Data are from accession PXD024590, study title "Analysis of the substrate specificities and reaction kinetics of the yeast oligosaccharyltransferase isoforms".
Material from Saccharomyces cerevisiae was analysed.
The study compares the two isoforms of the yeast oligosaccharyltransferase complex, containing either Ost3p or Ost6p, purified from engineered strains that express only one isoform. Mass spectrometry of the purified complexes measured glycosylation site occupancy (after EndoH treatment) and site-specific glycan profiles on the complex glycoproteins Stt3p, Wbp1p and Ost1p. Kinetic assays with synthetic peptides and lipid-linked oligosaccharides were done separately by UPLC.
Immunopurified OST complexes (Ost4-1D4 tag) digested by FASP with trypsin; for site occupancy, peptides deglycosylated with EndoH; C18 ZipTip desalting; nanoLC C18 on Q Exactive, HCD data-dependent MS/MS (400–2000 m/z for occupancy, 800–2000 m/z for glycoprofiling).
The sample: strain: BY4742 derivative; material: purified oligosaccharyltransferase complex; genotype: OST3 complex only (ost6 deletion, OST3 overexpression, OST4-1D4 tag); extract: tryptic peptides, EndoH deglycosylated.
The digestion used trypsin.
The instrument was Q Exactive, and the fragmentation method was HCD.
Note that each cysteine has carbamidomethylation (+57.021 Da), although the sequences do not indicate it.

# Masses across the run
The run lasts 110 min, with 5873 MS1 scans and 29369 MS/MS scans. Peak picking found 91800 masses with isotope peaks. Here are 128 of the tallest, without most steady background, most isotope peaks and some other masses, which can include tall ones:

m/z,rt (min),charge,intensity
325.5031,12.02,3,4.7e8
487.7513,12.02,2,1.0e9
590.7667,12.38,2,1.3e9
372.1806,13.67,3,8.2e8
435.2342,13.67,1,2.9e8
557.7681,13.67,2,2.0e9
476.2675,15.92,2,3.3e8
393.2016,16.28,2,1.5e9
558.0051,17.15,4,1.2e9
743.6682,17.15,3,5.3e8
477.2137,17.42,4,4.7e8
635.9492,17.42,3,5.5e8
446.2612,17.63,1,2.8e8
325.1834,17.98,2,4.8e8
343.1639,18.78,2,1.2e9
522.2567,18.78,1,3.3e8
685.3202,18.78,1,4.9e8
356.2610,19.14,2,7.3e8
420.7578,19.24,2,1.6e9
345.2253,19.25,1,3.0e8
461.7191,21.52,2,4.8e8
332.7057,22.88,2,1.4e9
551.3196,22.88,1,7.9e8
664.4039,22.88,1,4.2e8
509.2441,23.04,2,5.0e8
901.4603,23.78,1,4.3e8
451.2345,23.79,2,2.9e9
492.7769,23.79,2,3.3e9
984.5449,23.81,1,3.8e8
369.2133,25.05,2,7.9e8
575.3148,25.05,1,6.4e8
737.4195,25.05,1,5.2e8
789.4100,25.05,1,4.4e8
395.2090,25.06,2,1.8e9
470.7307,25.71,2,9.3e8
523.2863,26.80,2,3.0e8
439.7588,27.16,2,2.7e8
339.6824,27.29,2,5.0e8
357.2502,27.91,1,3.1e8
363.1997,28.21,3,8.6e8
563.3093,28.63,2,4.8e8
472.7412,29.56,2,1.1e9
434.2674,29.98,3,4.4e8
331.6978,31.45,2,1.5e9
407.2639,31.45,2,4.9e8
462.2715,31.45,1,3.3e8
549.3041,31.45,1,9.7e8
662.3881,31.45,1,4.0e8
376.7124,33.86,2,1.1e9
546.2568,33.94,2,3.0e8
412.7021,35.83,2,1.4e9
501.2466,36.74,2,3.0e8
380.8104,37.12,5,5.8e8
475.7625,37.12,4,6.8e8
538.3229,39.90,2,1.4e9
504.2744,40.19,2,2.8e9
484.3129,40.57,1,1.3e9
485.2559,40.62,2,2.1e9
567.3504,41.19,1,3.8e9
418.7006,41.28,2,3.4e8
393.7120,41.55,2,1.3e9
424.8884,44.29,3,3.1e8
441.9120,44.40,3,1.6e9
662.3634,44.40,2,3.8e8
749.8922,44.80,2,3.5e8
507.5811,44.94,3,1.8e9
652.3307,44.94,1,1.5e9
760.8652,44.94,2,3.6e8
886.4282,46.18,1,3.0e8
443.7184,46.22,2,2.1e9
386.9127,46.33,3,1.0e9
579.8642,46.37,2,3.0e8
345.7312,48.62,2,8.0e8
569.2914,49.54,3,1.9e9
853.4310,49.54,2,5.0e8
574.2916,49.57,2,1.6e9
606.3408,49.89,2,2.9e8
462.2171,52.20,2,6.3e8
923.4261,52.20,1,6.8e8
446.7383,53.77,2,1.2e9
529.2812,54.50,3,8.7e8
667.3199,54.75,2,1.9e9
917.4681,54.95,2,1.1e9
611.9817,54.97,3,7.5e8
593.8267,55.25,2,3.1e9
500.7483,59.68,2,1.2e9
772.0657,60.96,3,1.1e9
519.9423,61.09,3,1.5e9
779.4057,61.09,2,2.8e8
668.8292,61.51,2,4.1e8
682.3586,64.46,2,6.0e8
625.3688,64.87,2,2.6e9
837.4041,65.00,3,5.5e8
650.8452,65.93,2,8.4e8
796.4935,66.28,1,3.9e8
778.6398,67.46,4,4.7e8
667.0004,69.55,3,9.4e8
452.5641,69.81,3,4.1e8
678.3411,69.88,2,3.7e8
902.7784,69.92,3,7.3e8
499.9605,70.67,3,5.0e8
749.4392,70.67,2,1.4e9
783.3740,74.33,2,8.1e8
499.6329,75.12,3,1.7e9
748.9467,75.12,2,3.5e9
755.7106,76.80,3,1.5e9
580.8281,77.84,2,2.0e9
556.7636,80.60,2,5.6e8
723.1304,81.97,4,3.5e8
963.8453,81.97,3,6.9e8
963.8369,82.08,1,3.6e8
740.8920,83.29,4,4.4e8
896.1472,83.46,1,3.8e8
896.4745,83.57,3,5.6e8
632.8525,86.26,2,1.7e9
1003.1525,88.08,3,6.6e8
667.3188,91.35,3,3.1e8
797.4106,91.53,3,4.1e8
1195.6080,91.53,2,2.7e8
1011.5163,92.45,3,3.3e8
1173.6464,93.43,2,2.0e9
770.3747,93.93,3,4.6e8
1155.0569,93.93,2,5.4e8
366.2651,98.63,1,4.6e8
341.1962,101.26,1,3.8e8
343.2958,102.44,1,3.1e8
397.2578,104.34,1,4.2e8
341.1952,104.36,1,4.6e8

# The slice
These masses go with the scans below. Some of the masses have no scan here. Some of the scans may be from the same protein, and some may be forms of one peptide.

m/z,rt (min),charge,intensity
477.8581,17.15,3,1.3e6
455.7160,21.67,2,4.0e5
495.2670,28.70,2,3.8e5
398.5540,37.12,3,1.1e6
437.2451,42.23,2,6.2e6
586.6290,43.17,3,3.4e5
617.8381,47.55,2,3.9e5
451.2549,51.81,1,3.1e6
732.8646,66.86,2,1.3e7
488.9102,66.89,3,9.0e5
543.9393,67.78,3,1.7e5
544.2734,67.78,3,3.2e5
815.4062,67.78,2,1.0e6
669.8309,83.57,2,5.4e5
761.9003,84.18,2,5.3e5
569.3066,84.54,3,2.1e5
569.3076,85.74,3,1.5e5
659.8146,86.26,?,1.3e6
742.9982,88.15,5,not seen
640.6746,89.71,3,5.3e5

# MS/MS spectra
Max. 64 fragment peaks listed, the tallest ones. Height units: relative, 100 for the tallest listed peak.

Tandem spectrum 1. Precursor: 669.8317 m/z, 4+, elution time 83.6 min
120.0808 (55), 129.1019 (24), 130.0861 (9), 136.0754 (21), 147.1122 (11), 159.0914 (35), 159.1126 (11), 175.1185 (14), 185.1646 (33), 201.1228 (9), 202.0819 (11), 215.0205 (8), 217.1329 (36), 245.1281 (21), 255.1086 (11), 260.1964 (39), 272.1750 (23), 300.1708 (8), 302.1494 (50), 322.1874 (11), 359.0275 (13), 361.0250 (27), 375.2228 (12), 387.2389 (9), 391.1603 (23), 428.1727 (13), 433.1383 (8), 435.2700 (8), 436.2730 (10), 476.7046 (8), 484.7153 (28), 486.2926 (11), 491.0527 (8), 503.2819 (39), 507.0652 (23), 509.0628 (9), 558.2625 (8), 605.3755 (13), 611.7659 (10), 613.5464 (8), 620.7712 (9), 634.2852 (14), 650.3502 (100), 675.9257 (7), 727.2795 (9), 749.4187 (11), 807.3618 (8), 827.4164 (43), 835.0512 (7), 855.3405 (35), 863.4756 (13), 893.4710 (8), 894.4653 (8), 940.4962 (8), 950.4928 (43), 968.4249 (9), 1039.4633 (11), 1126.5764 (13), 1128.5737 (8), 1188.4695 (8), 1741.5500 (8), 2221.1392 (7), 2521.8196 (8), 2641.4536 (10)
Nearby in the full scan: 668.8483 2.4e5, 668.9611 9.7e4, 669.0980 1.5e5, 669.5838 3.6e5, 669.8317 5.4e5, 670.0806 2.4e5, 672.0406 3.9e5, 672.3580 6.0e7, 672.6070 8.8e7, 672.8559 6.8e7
Fragment assignments:
147.1122 y1
260.1964 y2
375.2228 y3
503.2819 y5
650.3502 y6
749.4187 y7
893.4710 y9
950.4928 y10
727.2795 b6
855.3405 b7
428.1727 b7(2+)
968.4249 b8
484.7153 b8(2+)
1039.4633 b9
620.7712 b11(2+)
129.1019 y1-H2O
130.0861 y1-NH3
611.7659 b11-H2O(2+)
202.0819 GGS internal
302.1494 PFG internal
391.1603 FGAD internal
120.0808 imm. F
Call: NTDHCVQLANSAPFGLGGSVFGADIK as its M+1 isotope, secure, 98%

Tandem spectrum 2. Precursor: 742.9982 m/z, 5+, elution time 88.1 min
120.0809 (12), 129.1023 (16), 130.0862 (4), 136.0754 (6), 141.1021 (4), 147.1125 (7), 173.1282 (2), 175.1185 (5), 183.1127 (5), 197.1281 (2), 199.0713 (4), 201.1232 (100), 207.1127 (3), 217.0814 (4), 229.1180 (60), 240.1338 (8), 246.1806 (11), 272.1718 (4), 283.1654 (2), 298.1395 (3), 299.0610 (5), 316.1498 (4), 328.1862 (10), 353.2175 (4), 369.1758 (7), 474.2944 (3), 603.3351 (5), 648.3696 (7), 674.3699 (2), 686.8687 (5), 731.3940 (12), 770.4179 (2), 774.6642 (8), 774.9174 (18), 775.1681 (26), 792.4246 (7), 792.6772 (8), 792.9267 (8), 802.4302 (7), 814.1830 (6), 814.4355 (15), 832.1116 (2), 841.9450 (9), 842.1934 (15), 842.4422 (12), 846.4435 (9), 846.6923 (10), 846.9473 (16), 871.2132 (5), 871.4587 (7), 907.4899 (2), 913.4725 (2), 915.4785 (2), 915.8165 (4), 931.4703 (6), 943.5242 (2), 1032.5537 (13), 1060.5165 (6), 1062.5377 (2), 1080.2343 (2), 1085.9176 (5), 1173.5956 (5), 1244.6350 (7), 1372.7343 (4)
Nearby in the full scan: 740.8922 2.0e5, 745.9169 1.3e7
Fragment assignments: no ion series assigned
Call: no reliable match

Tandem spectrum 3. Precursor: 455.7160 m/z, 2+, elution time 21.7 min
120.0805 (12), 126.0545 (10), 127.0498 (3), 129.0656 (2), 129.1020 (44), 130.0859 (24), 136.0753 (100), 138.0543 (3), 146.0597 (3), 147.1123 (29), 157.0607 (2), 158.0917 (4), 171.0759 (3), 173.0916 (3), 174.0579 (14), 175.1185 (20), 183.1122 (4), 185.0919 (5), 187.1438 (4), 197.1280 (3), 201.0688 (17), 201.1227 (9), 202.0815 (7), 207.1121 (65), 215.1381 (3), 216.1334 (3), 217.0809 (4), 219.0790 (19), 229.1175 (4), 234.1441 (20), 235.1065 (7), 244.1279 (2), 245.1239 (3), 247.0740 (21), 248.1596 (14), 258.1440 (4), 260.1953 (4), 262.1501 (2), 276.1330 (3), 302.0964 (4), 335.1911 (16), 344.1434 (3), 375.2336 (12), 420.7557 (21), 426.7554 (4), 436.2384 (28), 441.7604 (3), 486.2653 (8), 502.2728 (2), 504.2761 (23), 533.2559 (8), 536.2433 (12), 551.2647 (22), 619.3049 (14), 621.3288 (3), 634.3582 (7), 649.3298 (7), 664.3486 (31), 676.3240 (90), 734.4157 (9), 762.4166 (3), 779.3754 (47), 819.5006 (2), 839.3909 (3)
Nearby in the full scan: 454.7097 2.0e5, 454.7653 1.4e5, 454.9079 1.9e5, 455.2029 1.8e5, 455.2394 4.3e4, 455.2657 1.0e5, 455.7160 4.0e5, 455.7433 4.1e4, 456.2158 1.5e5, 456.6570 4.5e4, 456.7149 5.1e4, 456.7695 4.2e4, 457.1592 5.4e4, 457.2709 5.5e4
Fragment assignments:
175.1185 y1
262.1501 y2
375.2336 y3
504.2761 y4
619.3049 y5
676.3240 y6
839.3909 y7
235.1065 b2
158.0917 y1-NH3
245.1239 y2-NH3
486.2653 y4-H2O
244.1279 y4-NH3(2+)
207.1121 a2
302.0964 GDE internal
136.0753 imm. Y
Call: AYGDEISR, secure, 99%

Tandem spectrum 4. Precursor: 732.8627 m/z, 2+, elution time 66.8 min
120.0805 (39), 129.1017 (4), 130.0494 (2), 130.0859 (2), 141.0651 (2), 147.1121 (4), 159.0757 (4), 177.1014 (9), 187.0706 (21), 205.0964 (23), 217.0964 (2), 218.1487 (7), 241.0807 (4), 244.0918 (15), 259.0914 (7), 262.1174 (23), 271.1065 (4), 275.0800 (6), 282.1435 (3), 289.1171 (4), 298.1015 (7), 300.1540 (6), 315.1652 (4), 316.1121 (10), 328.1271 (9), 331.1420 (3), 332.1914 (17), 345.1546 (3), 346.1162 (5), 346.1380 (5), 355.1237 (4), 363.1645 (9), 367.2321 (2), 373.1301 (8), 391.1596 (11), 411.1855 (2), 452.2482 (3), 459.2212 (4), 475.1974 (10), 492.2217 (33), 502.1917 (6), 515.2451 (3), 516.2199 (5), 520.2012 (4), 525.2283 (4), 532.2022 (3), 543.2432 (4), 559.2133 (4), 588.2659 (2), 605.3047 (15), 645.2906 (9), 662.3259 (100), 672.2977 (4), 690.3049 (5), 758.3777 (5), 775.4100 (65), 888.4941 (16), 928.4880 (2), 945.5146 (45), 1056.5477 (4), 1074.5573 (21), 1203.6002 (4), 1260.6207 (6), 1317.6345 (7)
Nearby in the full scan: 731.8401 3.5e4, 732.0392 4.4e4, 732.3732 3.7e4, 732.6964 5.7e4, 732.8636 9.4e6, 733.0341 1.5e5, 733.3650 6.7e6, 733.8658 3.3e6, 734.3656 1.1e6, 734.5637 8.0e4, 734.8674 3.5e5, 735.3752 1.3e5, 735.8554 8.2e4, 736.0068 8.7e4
Fragment assignments:
147.1121 y1
218.1487 y2
332.1914 y3
492.2217 y4
605.3047 y5
662.3259 y6
775.4100 y7
888.4941 y8
945.5146 y9
1074.5573 y10
1203.6002 y11
1260.6207 y12
1317.6345 y13
205.0964 b2
262.1174 b3
391.1596 b4
520.2012 b5
690.3049 b7
129.1017 y1-H2O
130.0859 y1-NH3
315.1652 y3-NH3
475.1974 y4-NH3
758.3777 y7-NH3
928.4880 y9-NH3
1056.5477 y10-H2O
502.1917 b5-H2O
559.2133 b6-H2O
672.2977 b7-H2O
177.1014 a2
363.1645 a4
159.0757 GE-CO internal
187.0706 GE internal
241.0807 EE-H2O internal
244.0918 GGE internal
259.0914 EE internal
275.0800 CN internal
282.1435 EGL-H2O internal
298.1015 GEE-H2O internal
300.1540 EGL internal
316.1121 GEE internal
331.1420 GLC internal
346.1162 CNA internal
120.0805 imm. F
Call: FGGEEGLLGLCNAK, secure, 99%

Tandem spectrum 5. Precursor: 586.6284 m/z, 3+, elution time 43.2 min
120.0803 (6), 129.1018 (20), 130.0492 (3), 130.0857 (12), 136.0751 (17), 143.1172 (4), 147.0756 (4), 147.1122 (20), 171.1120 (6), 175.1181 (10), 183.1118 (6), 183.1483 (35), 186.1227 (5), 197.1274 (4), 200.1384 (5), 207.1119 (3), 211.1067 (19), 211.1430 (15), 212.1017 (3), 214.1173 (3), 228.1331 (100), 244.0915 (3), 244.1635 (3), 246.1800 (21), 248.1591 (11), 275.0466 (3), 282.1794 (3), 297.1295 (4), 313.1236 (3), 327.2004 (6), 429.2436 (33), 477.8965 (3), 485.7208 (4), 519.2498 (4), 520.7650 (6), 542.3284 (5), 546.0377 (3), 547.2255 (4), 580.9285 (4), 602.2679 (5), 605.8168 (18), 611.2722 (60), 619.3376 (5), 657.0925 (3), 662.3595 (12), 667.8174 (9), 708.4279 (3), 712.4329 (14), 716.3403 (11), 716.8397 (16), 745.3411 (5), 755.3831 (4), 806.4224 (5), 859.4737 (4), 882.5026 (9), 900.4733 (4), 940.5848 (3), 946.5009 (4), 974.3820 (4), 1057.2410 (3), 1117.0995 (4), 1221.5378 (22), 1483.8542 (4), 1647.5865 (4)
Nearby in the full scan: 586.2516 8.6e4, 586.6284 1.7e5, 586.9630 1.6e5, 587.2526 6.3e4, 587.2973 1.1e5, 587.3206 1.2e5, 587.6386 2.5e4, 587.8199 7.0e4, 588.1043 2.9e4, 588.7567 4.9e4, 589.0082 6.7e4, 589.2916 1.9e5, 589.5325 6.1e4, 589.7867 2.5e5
Fragment assignments:
147.1122 y1
248.1591 y2
619.3376 y5
1221.5378 y10
611.2722 y10(2+)
667.8174 y11(2+)
716.3403 y12(2+)
477.8965 y12(3+)
228.1331 b2
327.2004 b3
129.1018 y1-H2O
130.0857 y1-NH3
602.2679 y10-H2O(2+)
211.1067 b2-NH3
200.1384 a2
183.1483 PL-CO internal
186.1227 NV-CO internal
197.1274 VP internal
211.1430 PL internal
214.1173 NV internal
244.0915 NE internal
716.8397 y12(2+) M+1
Call: INVPLPTDECKNETK, secure, 98%

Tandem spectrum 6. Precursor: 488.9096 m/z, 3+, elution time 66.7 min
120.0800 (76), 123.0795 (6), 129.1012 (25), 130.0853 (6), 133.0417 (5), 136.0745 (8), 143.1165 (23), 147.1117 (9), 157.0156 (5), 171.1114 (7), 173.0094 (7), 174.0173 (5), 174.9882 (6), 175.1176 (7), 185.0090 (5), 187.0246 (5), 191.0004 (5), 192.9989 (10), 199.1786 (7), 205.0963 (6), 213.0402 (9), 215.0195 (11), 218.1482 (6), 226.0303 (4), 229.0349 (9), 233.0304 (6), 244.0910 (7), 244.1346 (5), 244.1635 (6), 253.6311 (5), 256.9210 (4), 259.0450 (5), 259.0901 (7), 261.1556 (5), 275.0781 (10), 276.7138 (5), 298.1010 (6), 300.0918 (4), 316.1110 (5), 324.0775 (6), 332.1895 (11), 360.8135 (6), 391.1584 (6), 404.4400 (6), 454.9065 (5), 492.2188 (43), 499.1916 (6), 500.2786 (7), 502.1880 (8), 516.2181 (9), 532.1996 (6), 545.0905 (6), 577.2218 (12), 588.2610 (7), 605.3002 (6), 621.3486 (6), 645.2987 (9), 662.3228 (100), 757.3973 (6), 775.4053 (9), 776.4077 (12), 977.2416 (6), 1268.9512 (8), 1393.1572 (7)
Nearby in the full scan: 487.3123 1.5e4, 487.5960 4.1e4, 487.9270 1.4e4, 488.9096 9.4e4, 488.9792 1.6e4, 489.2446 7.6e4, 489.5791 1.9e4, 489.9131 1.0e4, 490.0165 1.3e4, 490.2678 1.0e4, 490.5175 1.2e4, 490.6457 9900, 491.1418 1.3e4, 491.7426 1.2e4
Same neutral mass as scan 4, at another charge and at about the same time. The peaks in common include that scan's b4, y1, y2, y3, y4, y5, y6 and y7.
Fragment assignments:
147.1117 y1
218.1482 y2
332.1895 y3
492.2188 y4
605.3002 y5
662.3228 y6
775.4053 y7
205.0963 b2
391.1584 b4
577.2218 b6
129.1012 y1-H2O
130.0853 y1-NH3
645.2987 y6-NH3
502.1880 b5-H2O
143.1165 GL-CO internal
171.1114 GL internal
244.0910 GGE internal
259.0901 EE internal
275.0781 CN internal
298.1010 GEE-H2O internal
316.1110 GEE internal
120.0800 imm. F
133.0417 imm. C(cam)
Call: FGGEEGLLGLCNAK, secure, 99%

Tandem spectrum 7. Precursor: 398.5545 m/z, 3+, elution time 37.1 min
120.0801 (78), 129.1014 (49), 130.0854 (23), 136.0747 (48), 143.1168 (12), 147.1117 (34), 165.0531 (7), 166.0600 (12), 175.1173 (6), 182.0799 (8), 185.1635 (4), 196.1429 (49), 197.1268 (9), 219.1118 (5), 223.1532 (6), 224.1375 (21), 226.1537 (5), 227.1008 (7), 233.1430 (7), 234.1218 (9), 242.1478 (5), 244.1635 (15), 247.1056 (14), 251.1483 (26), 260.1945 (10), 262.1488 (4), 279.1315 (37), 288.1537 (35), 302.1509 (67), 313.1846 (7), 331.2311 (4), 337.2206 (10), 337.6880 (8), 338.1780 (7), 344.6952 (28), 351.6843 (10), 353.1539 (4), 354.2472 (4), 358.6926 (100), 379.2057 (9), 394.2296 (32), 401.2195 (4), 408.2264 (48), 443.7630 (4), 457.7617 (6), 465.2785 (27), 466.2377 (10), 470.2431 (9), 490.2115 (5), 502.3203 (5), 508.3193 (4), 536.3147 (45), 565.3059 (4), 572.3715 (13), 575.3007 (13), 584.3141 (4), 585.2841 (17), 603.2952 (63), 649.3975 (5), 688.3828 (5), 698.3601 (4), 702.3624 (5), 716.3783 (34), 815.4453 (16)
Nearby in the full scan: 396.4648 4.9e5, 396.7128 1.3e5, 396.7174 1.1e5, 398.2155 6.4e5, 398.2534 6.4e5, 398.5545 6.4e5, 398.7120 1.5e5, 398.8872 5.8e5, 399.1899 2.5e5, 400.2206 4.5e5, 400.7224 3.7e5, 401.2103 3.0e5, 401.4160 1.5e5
Fragment assignments:
147.1117 y1
260.1945 y2
716.3783 y6
358.6926 y6(2+)
815.4453 y7
408.2264 y7(2+)
251.1483 b2
379.2057 b3
129.1014 y1-H2O
130.0854 y1-NH3
233.1430 b2-H2O
575.3007 b5-NH3
288.1537 b5-NH3(2+)
223.1532 a2
Call: HLQVNNNNLK, uncertain, 50%

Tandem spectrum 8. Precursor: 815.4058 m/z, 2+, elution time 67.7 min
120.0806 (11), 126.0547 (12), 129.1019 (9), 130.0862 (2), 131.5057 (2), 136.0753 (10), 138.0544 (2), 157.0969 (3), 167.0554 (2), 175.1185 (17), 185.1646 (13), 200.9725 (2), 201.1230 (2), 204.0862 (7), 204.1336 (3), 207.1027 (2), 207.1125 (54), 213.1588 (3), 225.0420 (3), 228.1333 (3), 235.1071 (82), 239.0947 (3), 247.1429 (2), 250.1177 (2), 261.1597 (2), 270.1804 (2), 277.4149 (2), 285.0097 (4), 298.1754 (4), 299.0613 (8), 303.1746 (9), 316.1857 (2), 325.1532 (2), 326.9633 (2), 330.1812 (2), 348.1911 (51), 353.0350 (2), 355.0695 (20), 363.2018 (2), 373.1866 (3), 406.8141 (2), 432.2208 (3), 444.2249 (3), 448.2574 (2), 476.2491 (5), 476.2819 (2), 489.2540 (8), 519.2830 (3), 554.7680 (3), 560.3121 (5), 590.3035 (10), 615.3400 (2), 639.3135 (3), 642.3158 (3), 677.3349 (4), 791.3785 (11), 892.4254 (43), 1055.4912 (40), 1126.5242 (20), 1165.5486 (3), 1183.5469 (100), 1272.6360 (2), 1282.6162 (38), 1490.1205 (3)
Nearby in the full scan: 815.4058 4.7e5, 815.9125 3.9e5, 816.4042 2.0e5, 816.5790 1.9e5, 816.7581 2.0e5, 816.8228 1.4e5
Fragment assignments:
175.1185 y1
303.1746 y2
489.2540 y3
590.3035 y4
677.3349 y5
791.3785 y6
892.4254 y7
1055.4912 y8
1126.5242 y9
1183.5469 y10
1282.6162 y11
235.1071 b2
348.1911 b3
330.1812 b3-H2O
207.1125 a2
129.1019 VG-CO internal
157.0969 VG internal
185.1646 IV-CO internal
213.1588 IV internal
228.1333 VGA internal
261.1597 FI internal
270.1804 IVG internal
120.0806 imm. F
136.0753 imm. Y
Call: SFIVGAYTNSTWQR, secure, 99%

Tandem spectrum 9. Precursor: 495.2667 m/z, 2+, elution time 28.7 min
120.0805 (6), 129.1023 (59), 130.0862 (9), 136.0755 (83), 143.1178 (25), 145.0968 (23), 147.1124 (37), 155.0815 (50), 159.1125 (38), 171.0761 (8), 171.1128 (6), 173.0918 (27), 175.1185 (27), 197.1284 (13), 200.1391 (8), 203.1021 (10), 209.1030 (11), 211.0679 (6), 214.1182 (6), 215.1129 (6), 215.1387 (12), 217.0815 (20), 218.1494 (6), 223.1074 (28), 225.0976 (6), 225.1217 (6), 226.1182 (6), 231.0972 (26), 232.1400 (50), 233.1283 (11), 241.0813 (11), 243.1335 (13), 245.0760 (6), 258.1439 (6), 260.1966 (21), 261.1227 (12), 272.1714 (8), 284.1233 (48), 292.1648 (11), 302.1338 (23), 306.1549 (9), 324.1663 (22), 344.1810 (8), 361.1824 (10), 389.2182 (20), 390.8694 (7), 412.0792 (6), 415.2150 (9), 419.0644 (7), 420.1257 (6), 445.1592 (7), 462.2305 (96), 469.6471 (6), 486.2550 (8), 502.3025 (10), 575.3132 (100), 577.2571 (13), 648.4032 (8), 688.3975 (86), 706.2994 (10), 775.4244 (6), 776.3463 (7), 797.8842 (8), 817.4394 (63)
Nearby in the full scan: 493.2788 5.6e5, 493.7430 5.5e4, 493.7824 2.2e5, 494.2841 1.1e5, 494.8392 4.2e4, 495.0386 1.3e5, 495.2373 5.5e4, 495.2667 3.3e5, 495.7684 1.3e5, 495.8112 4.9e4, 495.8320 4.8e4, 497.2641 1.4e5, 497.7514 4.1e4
Fragment assignments:
175.1185 y1
232.1400 y2
361.1824 y3
462.2305 y4
575.3132 y5
688.3975 y6
817.4394 y7
173.0918 b2
302.1338 b3
415.2150 b4
215.1129 y2-NH3
223.1074 y4-NH3(2+)
155.0815 b2-H2O
284.1233 b3-H2O
145.0968 a2
197.1284 IT-H2O internal
203.1021 TE-CO internal
215.1387 IT internal
225.1217 EL-H2O internal
231.0972 TE internal
243.1335 EL internal
344.1810 TEL internal
Call: ATELITEGR, secure, 99%

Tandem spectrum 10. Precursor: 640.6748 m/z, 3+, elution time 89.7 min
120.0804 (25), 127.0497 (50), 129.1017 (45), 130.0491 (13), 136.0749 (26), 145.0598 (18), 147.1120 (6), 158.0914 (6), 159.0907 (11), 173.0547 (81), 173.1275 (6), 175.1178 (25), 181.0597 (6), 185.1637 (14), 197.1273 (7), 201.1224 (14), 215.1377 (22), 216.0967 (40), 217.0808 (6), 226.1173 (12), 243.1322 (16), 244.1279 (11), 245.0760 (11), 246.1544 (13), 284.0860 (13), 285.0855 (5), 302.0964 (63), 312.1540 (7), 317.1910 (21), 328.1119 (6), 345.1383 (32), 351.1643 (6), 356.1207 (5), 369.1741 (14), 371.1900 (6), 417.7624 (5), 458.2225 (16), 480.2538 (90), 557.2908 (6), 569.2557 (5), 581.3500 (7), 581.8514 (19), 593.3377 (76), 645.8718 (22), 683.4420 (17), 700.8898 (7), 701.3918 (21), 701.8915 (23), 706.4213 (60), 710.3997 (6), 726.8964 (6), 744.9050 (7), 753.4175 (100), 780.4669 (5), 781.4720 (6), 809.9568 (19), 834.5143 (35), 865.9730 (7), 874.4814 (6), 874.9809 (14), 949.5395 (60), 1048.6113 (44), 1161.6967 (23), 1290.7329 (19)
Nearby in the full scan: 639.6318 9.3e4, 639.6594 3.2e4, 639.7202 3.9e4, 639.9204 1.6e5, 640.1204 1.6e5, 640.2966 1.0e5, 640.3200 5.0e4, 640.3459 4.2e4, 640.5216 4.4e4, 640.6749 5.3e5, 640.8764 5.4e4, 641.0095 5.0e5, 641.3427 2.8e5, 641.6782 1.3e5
Fragment assignments:
175.1178 y1
246.1544 y2
317.1910 y3
480.2538 y4
593.3377 y5
706.4213 y6
834.5143 y7
417.7624 y7(2+)
949.5395 y8
1048.6113 y9
1161.6967 y10
581.3500 y10(2+)
1290.7329 y11
645.8718 y11(2+)
753.4175 y13(2+)
809.9568 y14(2+)
874.4814 y15(2+)
173.0547 b2
302.0964 b3
158.0914 y1-NH3
700.8898 y12-H2O(2+)
701.3918 y12-NH3(2+)
744.9050 y13-NH3(2+)
865.9730 y15-NH3(2+)
284.0860 b3-H2O
145.0598 a2
173.1275 LS-CO internal
201.1224 LS internal
215.1377 EL-CO internal
216.0967 SQ internal
217.0808 DE-CO internal
243.1322 EL internal
244.1279 DK internal
245.0760 DE internal
345.1383 SQE internal
371.1900 QEL internal
458.2225 ELSQ internal
136.0749 imm. Y
701.8915 y12-NH3(2+) M+1
Call: GDELSQELVDKLIYAAR, secure, 99%

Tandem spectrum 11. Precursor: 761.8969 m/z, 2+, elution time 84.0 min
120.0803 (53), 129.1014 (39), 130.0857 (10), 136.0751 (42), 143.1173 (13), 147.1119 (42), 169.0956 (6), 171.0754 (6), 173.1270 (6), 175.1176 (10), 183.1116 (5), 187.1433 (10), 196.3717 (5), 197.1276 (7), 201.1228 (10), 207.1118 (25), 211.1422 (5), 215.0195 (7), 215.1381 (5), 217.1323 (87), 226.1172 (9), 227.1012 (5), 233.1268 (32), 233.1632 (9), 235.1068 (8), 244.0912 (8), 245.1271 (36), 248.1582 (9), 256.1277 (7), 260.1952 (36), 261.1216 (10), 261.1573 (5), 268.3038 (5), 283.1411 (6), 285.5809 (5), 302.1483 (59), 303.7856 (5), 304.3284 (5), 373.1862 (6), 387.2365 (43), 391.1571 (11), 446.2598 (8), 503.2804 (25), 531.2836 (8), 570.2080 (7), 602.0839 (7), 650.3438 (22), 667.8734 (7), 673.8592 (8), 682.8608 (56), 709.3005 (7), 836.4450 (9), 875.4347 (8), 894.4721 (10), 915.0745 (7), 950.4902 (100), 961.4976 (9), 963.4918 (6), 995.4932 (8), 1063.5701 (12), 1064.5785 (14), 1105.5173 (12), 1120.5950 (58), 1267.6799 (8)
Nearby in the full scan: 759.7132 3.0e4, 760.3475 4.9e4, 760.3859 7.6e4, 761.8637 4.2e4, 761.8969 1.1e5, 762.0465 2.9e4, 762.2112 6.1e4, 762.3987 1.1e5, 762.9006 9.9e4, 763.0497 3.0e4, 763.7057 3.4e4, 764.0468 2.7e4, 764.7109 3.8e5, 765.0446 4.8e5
Fragment assignments:
147.1119 y1
260.1952 y2
446.2598 y4
503.2804 y5
650.3438 y6
836.4450 y8
950.4902 y10
1063.5701 y11
1120.5950 y12
682.8608 y14(2+)
256.1277 b3
129.1014 y1-H2O
130.0857 y1-NH3
673.8592 y14-H2O(2+)
169.0956 AP internal
217.1323 PF-CO internal
244.0912 GAD internal
245.1271 PF internal
302.1483 PFG internal
373.1862 APFG internal
391.1571 FGAD internal
120.0803 imm. F
1064.5785 y11 M+1
Call: SAPFGLGGSVFGADIK, secure, 99%

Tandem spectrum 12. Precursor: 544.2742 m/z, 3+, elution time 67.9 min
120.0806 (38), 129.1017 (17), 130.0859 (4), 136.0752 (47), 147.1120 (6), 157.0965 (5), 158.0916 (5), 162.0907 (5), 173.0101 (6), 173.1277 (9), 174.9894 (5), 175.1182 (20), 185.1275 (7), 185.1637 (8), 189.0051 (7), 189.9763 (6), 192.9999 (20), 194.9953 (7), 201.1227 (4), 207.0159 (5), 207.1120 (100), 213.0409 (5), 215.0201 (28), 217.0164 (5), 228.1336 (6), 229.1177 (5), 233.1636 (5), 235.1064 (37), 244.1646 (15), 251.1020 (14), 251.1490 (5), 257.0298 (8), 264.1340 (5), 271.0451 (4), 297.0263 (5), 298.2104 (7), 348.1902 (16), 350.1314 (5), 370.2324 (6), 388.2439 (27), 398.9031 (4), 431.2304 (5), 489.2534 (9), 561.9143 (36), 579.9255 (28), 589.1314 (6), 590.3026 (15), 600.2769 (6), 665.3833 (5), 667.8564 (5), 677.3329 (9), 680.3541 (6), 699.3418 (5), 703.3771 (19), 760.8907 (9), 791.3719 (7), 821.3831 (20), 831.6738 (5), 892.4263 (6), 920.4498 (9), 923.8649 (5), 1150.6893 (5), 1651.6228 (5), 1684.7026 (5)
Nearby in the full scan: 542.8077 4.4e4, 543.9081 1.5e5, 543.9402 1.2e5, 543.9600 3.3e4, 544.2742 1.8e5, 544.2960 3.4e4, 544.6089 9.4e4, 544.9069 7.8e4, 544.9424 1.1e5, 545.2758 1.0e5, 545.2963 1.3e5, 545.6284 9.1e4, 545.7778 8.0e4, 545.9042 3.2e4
Fragment assignments:
175.1182 y1
489.2534 y3
590.3026 y4
677.3329 y5
791.3719 y6
892.4263 y7
235.1064 b2
348.1902 b3
158.0916 y1-NH3
207.1120 a2
228.1336 VGA internal
120.0806 imm. F
136.0752 imm. Y
Call: SFIVGAYTNSTWQR as its M+1 isotope, secure, 99%

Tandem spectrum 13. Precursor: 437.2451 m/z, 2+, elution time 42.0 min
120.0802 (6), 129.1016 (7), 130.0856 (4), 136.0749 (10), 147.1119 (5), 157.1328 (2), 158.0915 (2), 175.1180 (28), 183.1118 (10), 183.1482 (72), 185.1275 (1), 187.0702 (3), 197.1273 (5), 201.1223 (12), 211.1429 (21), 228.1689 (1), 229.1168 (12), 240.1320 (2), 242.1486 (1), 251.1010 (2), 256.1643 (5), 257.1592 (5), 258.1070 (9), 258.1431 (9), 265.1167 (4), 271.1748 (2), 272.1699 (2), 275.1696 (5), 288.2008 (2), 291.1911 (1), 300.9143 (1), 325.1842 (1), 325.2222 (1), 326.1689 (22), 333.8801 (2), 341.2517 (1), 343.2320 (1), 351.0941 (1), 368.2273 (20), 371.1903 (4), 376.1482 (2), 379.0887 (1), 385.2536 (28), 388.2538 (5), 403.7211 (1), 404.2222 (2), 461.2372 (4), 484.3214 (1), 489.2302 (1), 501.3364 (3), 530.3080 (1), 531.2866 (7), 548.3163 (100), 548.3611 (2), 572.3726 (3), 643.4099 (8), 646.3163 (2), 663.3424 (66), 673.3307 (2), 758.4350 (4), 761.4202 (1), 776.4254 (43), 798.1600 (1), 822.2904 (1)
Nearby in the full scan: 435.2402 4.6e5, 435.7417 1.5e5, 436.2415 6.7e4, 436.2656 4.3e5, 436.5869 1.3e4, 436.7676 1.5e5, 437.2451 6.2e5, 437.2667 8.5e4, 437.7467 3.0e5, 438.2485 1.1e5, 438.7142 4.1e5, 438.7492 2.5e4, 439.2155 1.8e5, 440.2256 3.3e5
Fragment assignments:
175.1180 y1
288.2008 y2
385.2536 y3
548.3163 y4
663.3424 y5
776.4254 y6
211.1429 b2
326.1689 b3
489.2302 b4
158.0915 y1-NH3
271.1748 y2-NH3
368.2273 y3-NH3
530.3080 y4-H2O
531.2866 y4-NH3
646.3163 y5-NH3
183.1482 a2
461.2372 a4
201.1223 LD-CO internal
229.1168 LD internal
376.1482 DYP internal
136.0749 imm. Y
Call: PLDYPIR, secure, 99%

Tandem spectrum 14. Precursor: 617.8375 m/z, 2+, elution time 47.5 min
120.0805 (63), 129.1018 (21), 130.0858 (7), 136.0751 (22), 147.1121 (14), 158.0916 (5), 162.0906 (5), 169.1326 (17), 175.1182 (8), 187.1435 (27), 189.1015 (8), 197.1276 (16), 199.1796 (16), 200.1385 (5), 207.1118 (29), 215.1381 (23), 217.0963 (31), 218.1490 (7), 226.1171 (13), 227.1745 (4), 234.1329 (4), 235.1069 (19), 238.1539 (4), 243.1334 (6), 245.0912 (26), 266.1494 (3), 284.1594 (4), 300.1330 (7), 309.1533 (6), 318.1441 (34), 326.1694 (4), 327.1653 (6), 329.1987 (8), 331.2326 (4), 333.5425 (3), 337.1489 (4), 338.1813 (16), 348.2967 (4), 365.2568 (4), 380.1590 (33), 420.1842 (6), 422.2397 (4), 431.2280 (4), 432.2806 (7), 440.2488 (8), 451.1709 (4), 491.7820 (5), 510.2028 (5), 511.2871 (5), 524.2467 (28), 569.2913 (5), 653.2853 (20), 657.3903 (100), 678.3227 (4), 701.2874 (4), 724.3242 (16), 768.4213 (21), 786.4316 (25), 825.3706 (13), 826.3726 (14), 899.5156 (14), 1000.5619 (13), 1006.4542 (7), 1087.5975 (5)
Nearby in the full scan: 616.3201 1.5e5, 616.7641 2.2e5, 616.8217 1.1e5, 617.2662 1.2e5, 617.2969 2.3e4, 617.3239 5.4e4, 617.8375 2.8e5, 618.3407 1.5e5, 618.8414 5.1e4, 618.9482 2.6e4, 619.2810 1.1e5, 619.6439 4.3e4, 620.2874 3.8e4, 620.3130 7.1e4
Fragment assignments:
147.1121 y1
218.1490 y2
331.2326 y3
432.2806 y4
657.3903 y6
329.1987 y6(2+)
786.4316 y7
899.5156 y8
1000.5619 y9
1087.5975 y10
235.1069 b2
129.1018 y1-H2O
130.0858 y1-NH3
200.1385 y2-H2O
768.4213 y7-H2O
491.7820 y9-H2O(2+)
217.0963 b2-H2O
318.1441 b3-H2O
431.2280 b4-H2O
207.1118 a2
187.1435 TI-CO internal
197.1276 TI-H2O internal
215.1381 TI internal
226.1171 PQ internal
243.1334 IE internal
309.1533 PQT-H2O internal
327.1653 PQT internal
440.2488 PQTI internal
511.2871 PQTIA internal
120.0805 imm. F
Call: FSTIEPQTIAK, secure, 99%

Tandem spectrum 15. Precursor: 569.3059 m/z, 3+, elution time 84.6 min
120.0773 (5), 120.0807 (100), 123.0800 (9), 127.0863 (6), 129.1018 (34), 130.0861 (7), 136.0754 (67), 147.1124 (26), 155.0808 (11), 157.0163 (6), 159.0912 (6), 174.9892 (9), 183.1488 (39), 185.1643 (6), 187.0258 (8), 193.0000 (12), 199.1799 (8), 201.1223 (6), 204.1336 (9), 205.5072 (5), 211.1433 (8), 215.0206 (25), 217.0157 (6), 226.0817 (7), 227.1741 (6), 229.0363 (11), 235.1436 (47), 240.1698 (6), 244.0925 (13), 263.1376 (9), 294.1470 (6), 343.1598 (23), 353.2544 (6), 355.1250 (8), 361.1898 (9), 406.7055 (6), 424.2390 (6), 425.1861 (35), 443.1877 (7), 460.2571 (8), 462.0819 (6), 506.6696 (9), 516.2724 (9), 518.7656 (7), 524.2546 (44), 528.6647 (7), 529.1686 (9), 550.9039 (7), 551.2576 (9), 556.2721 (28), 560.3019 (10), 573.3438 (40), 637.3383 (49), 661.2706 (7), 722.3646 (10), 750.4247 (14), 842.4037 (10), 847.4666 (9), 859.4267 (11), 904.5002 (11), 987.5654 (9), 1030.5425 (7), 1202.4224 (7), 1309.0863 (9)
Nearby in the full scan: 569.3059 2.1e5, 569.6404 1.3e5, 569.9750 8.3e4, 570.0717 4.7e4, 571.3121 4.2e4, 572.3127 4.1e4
Fragment assignments:
147.1124 y1
294.1470 y2
425.1861 y3
524.2546 y4
637.3383 y5
750.4247 y6
847.4666 y7
424.2390 y7(2+)
904.5002 y8
556.2721 b5
859.4267 b8
129.1018 y1-H2O
130.0861 y1-NH3
361.1898 y3-CH4SO
460.2571 y4-CH4SO
573.3438 y5-CH4SO
987.5654 y9-CH4SO
842.4037 b8-NH3
343.1598 NEV internal
443.1877 AQNE internal
120.0807 imm. F
Call: IAQNEVFGPILVMM[+15.9949]K, probable, 95%

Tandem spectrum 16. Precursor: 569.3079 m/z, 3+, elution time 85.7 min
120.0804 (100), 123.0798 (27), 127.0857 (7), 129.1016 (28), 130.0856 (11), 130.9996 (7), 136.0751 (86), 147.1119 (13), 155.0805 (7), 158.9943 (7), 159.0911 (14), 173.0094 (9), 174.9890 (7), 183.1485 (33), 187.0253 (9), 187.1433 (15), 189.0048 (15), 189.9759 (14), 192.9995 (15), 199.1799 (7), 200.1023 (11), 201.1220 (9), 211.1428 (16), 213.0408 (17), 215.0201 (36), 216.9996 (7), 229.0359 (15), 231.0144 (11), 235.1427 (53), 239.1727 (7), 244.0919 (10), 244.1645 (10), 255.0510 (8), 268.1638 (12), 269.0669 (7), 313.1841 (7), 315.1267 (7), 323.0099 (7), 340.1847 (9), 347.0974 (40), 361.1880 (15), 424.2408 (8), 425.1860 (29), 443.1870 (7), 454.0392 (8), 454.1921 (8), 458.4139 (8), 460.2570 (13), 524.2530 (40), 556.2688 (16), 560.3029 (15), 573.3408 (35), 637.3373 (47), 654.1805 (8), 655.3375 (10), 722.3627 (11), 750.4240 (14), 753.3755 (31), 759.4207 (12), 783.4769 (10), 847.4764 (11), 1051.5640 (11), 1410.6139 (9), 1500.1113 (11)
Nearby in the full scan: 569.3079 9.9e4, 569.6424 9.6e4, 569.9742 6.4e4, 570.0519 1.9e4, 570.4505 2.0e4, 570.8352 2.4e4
The same precursor as scan 15. Recurring here: scan 15's b5, y1, y3, y4, y5, y6, y7 and y7(2+).
Fragment assignments:
147.1119 y1
425.1860 y3
524.2530 y4
637.3373 y5
750.4240 y6
847.4764 y7
424.2408 y7(2+)
1051.5640 y9
313.1841 b3
556.2688 b5
655.3375 b6
129.1016 y1-H2O
130.0856 y1-NH3
361.1880 y3-CH4SO
460.2570 y4-CH4SO
573.3408 y5-CH4SO
783.4769 y7-CH4SO
268.1638 GPI internal
443.1870 AQNE internal
120.0804 imm. F
Call: IAQNEVFGPILVMM[+15.9949]K, uncertain, 55% / IAQNEVFGPILVM[+15.9949]MK, uncertain, 45%

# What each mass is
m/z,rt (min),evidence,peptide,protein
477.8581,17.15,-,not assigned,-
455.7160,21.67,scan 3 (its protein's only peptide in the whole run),AYGDEISR,NPP2 (rests on one peptide)
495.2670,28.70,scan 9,ATELITEGR,SLN1
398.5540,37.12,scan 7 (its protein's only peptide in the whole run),HLQVNNNNLK (uncertain),"YHR097C, if the peptide is right (rests on one peptide)"
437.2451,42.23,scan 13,PLDYPIR,MSC7
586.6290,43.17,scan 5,INVPLPTDECKNETK,VHC1
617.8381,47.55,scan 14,FSTIEPQTIAK,VHC1
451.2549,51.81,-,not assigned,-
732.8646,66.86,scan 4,FGGEEGLLGLCNAK,MSC7
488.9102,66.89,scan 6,FGGEEGLLGLCNAK,MSC7
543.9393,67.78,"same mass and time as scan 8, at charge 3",SFIVGAYTNSTWQR,MSC7
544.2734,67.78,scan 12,SFIVGAYTNSTWQR as its M+1 isotope,MSC7
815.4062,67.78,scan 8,SFIVGAYTNSTWQR,MSC7
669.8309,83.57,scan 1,NTDHCVQLANSAPFGLGGSVFGADIK as its M+1 isotope,MSC7
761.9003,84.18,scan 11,SAPFGLGGSVFGADIK,MSC7
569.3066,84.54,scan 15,IAQNEVFGPILVMM[+15.9949]K,MSC7
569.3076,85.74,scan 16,IAQNEVFGPILVMM[+15.9949]K (site uncertain),MSC7
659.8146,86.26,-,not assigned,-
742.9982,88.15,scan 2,not assigned,-
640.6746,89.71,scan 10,GDELSQELVDKLIYAAR,MNN1

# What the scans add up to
- Scans 1, 4, 6, 8, 11, 12, 13, 15 and 16: 6 peptides of Putative aldehyde dehydrogenase-like protein YHR039C (MSC7, P38694). These scans cover residues 490-504, 507-532, 572-585, 602-608 and 619-632 of its 644 residues.
- Scans 5 and 14: 2 peptides of Vacuolar cation-chloride cotransporter 1 (VHC1, P38329). These scans cover residues 678-692 and 869-879 of its 1120 residues.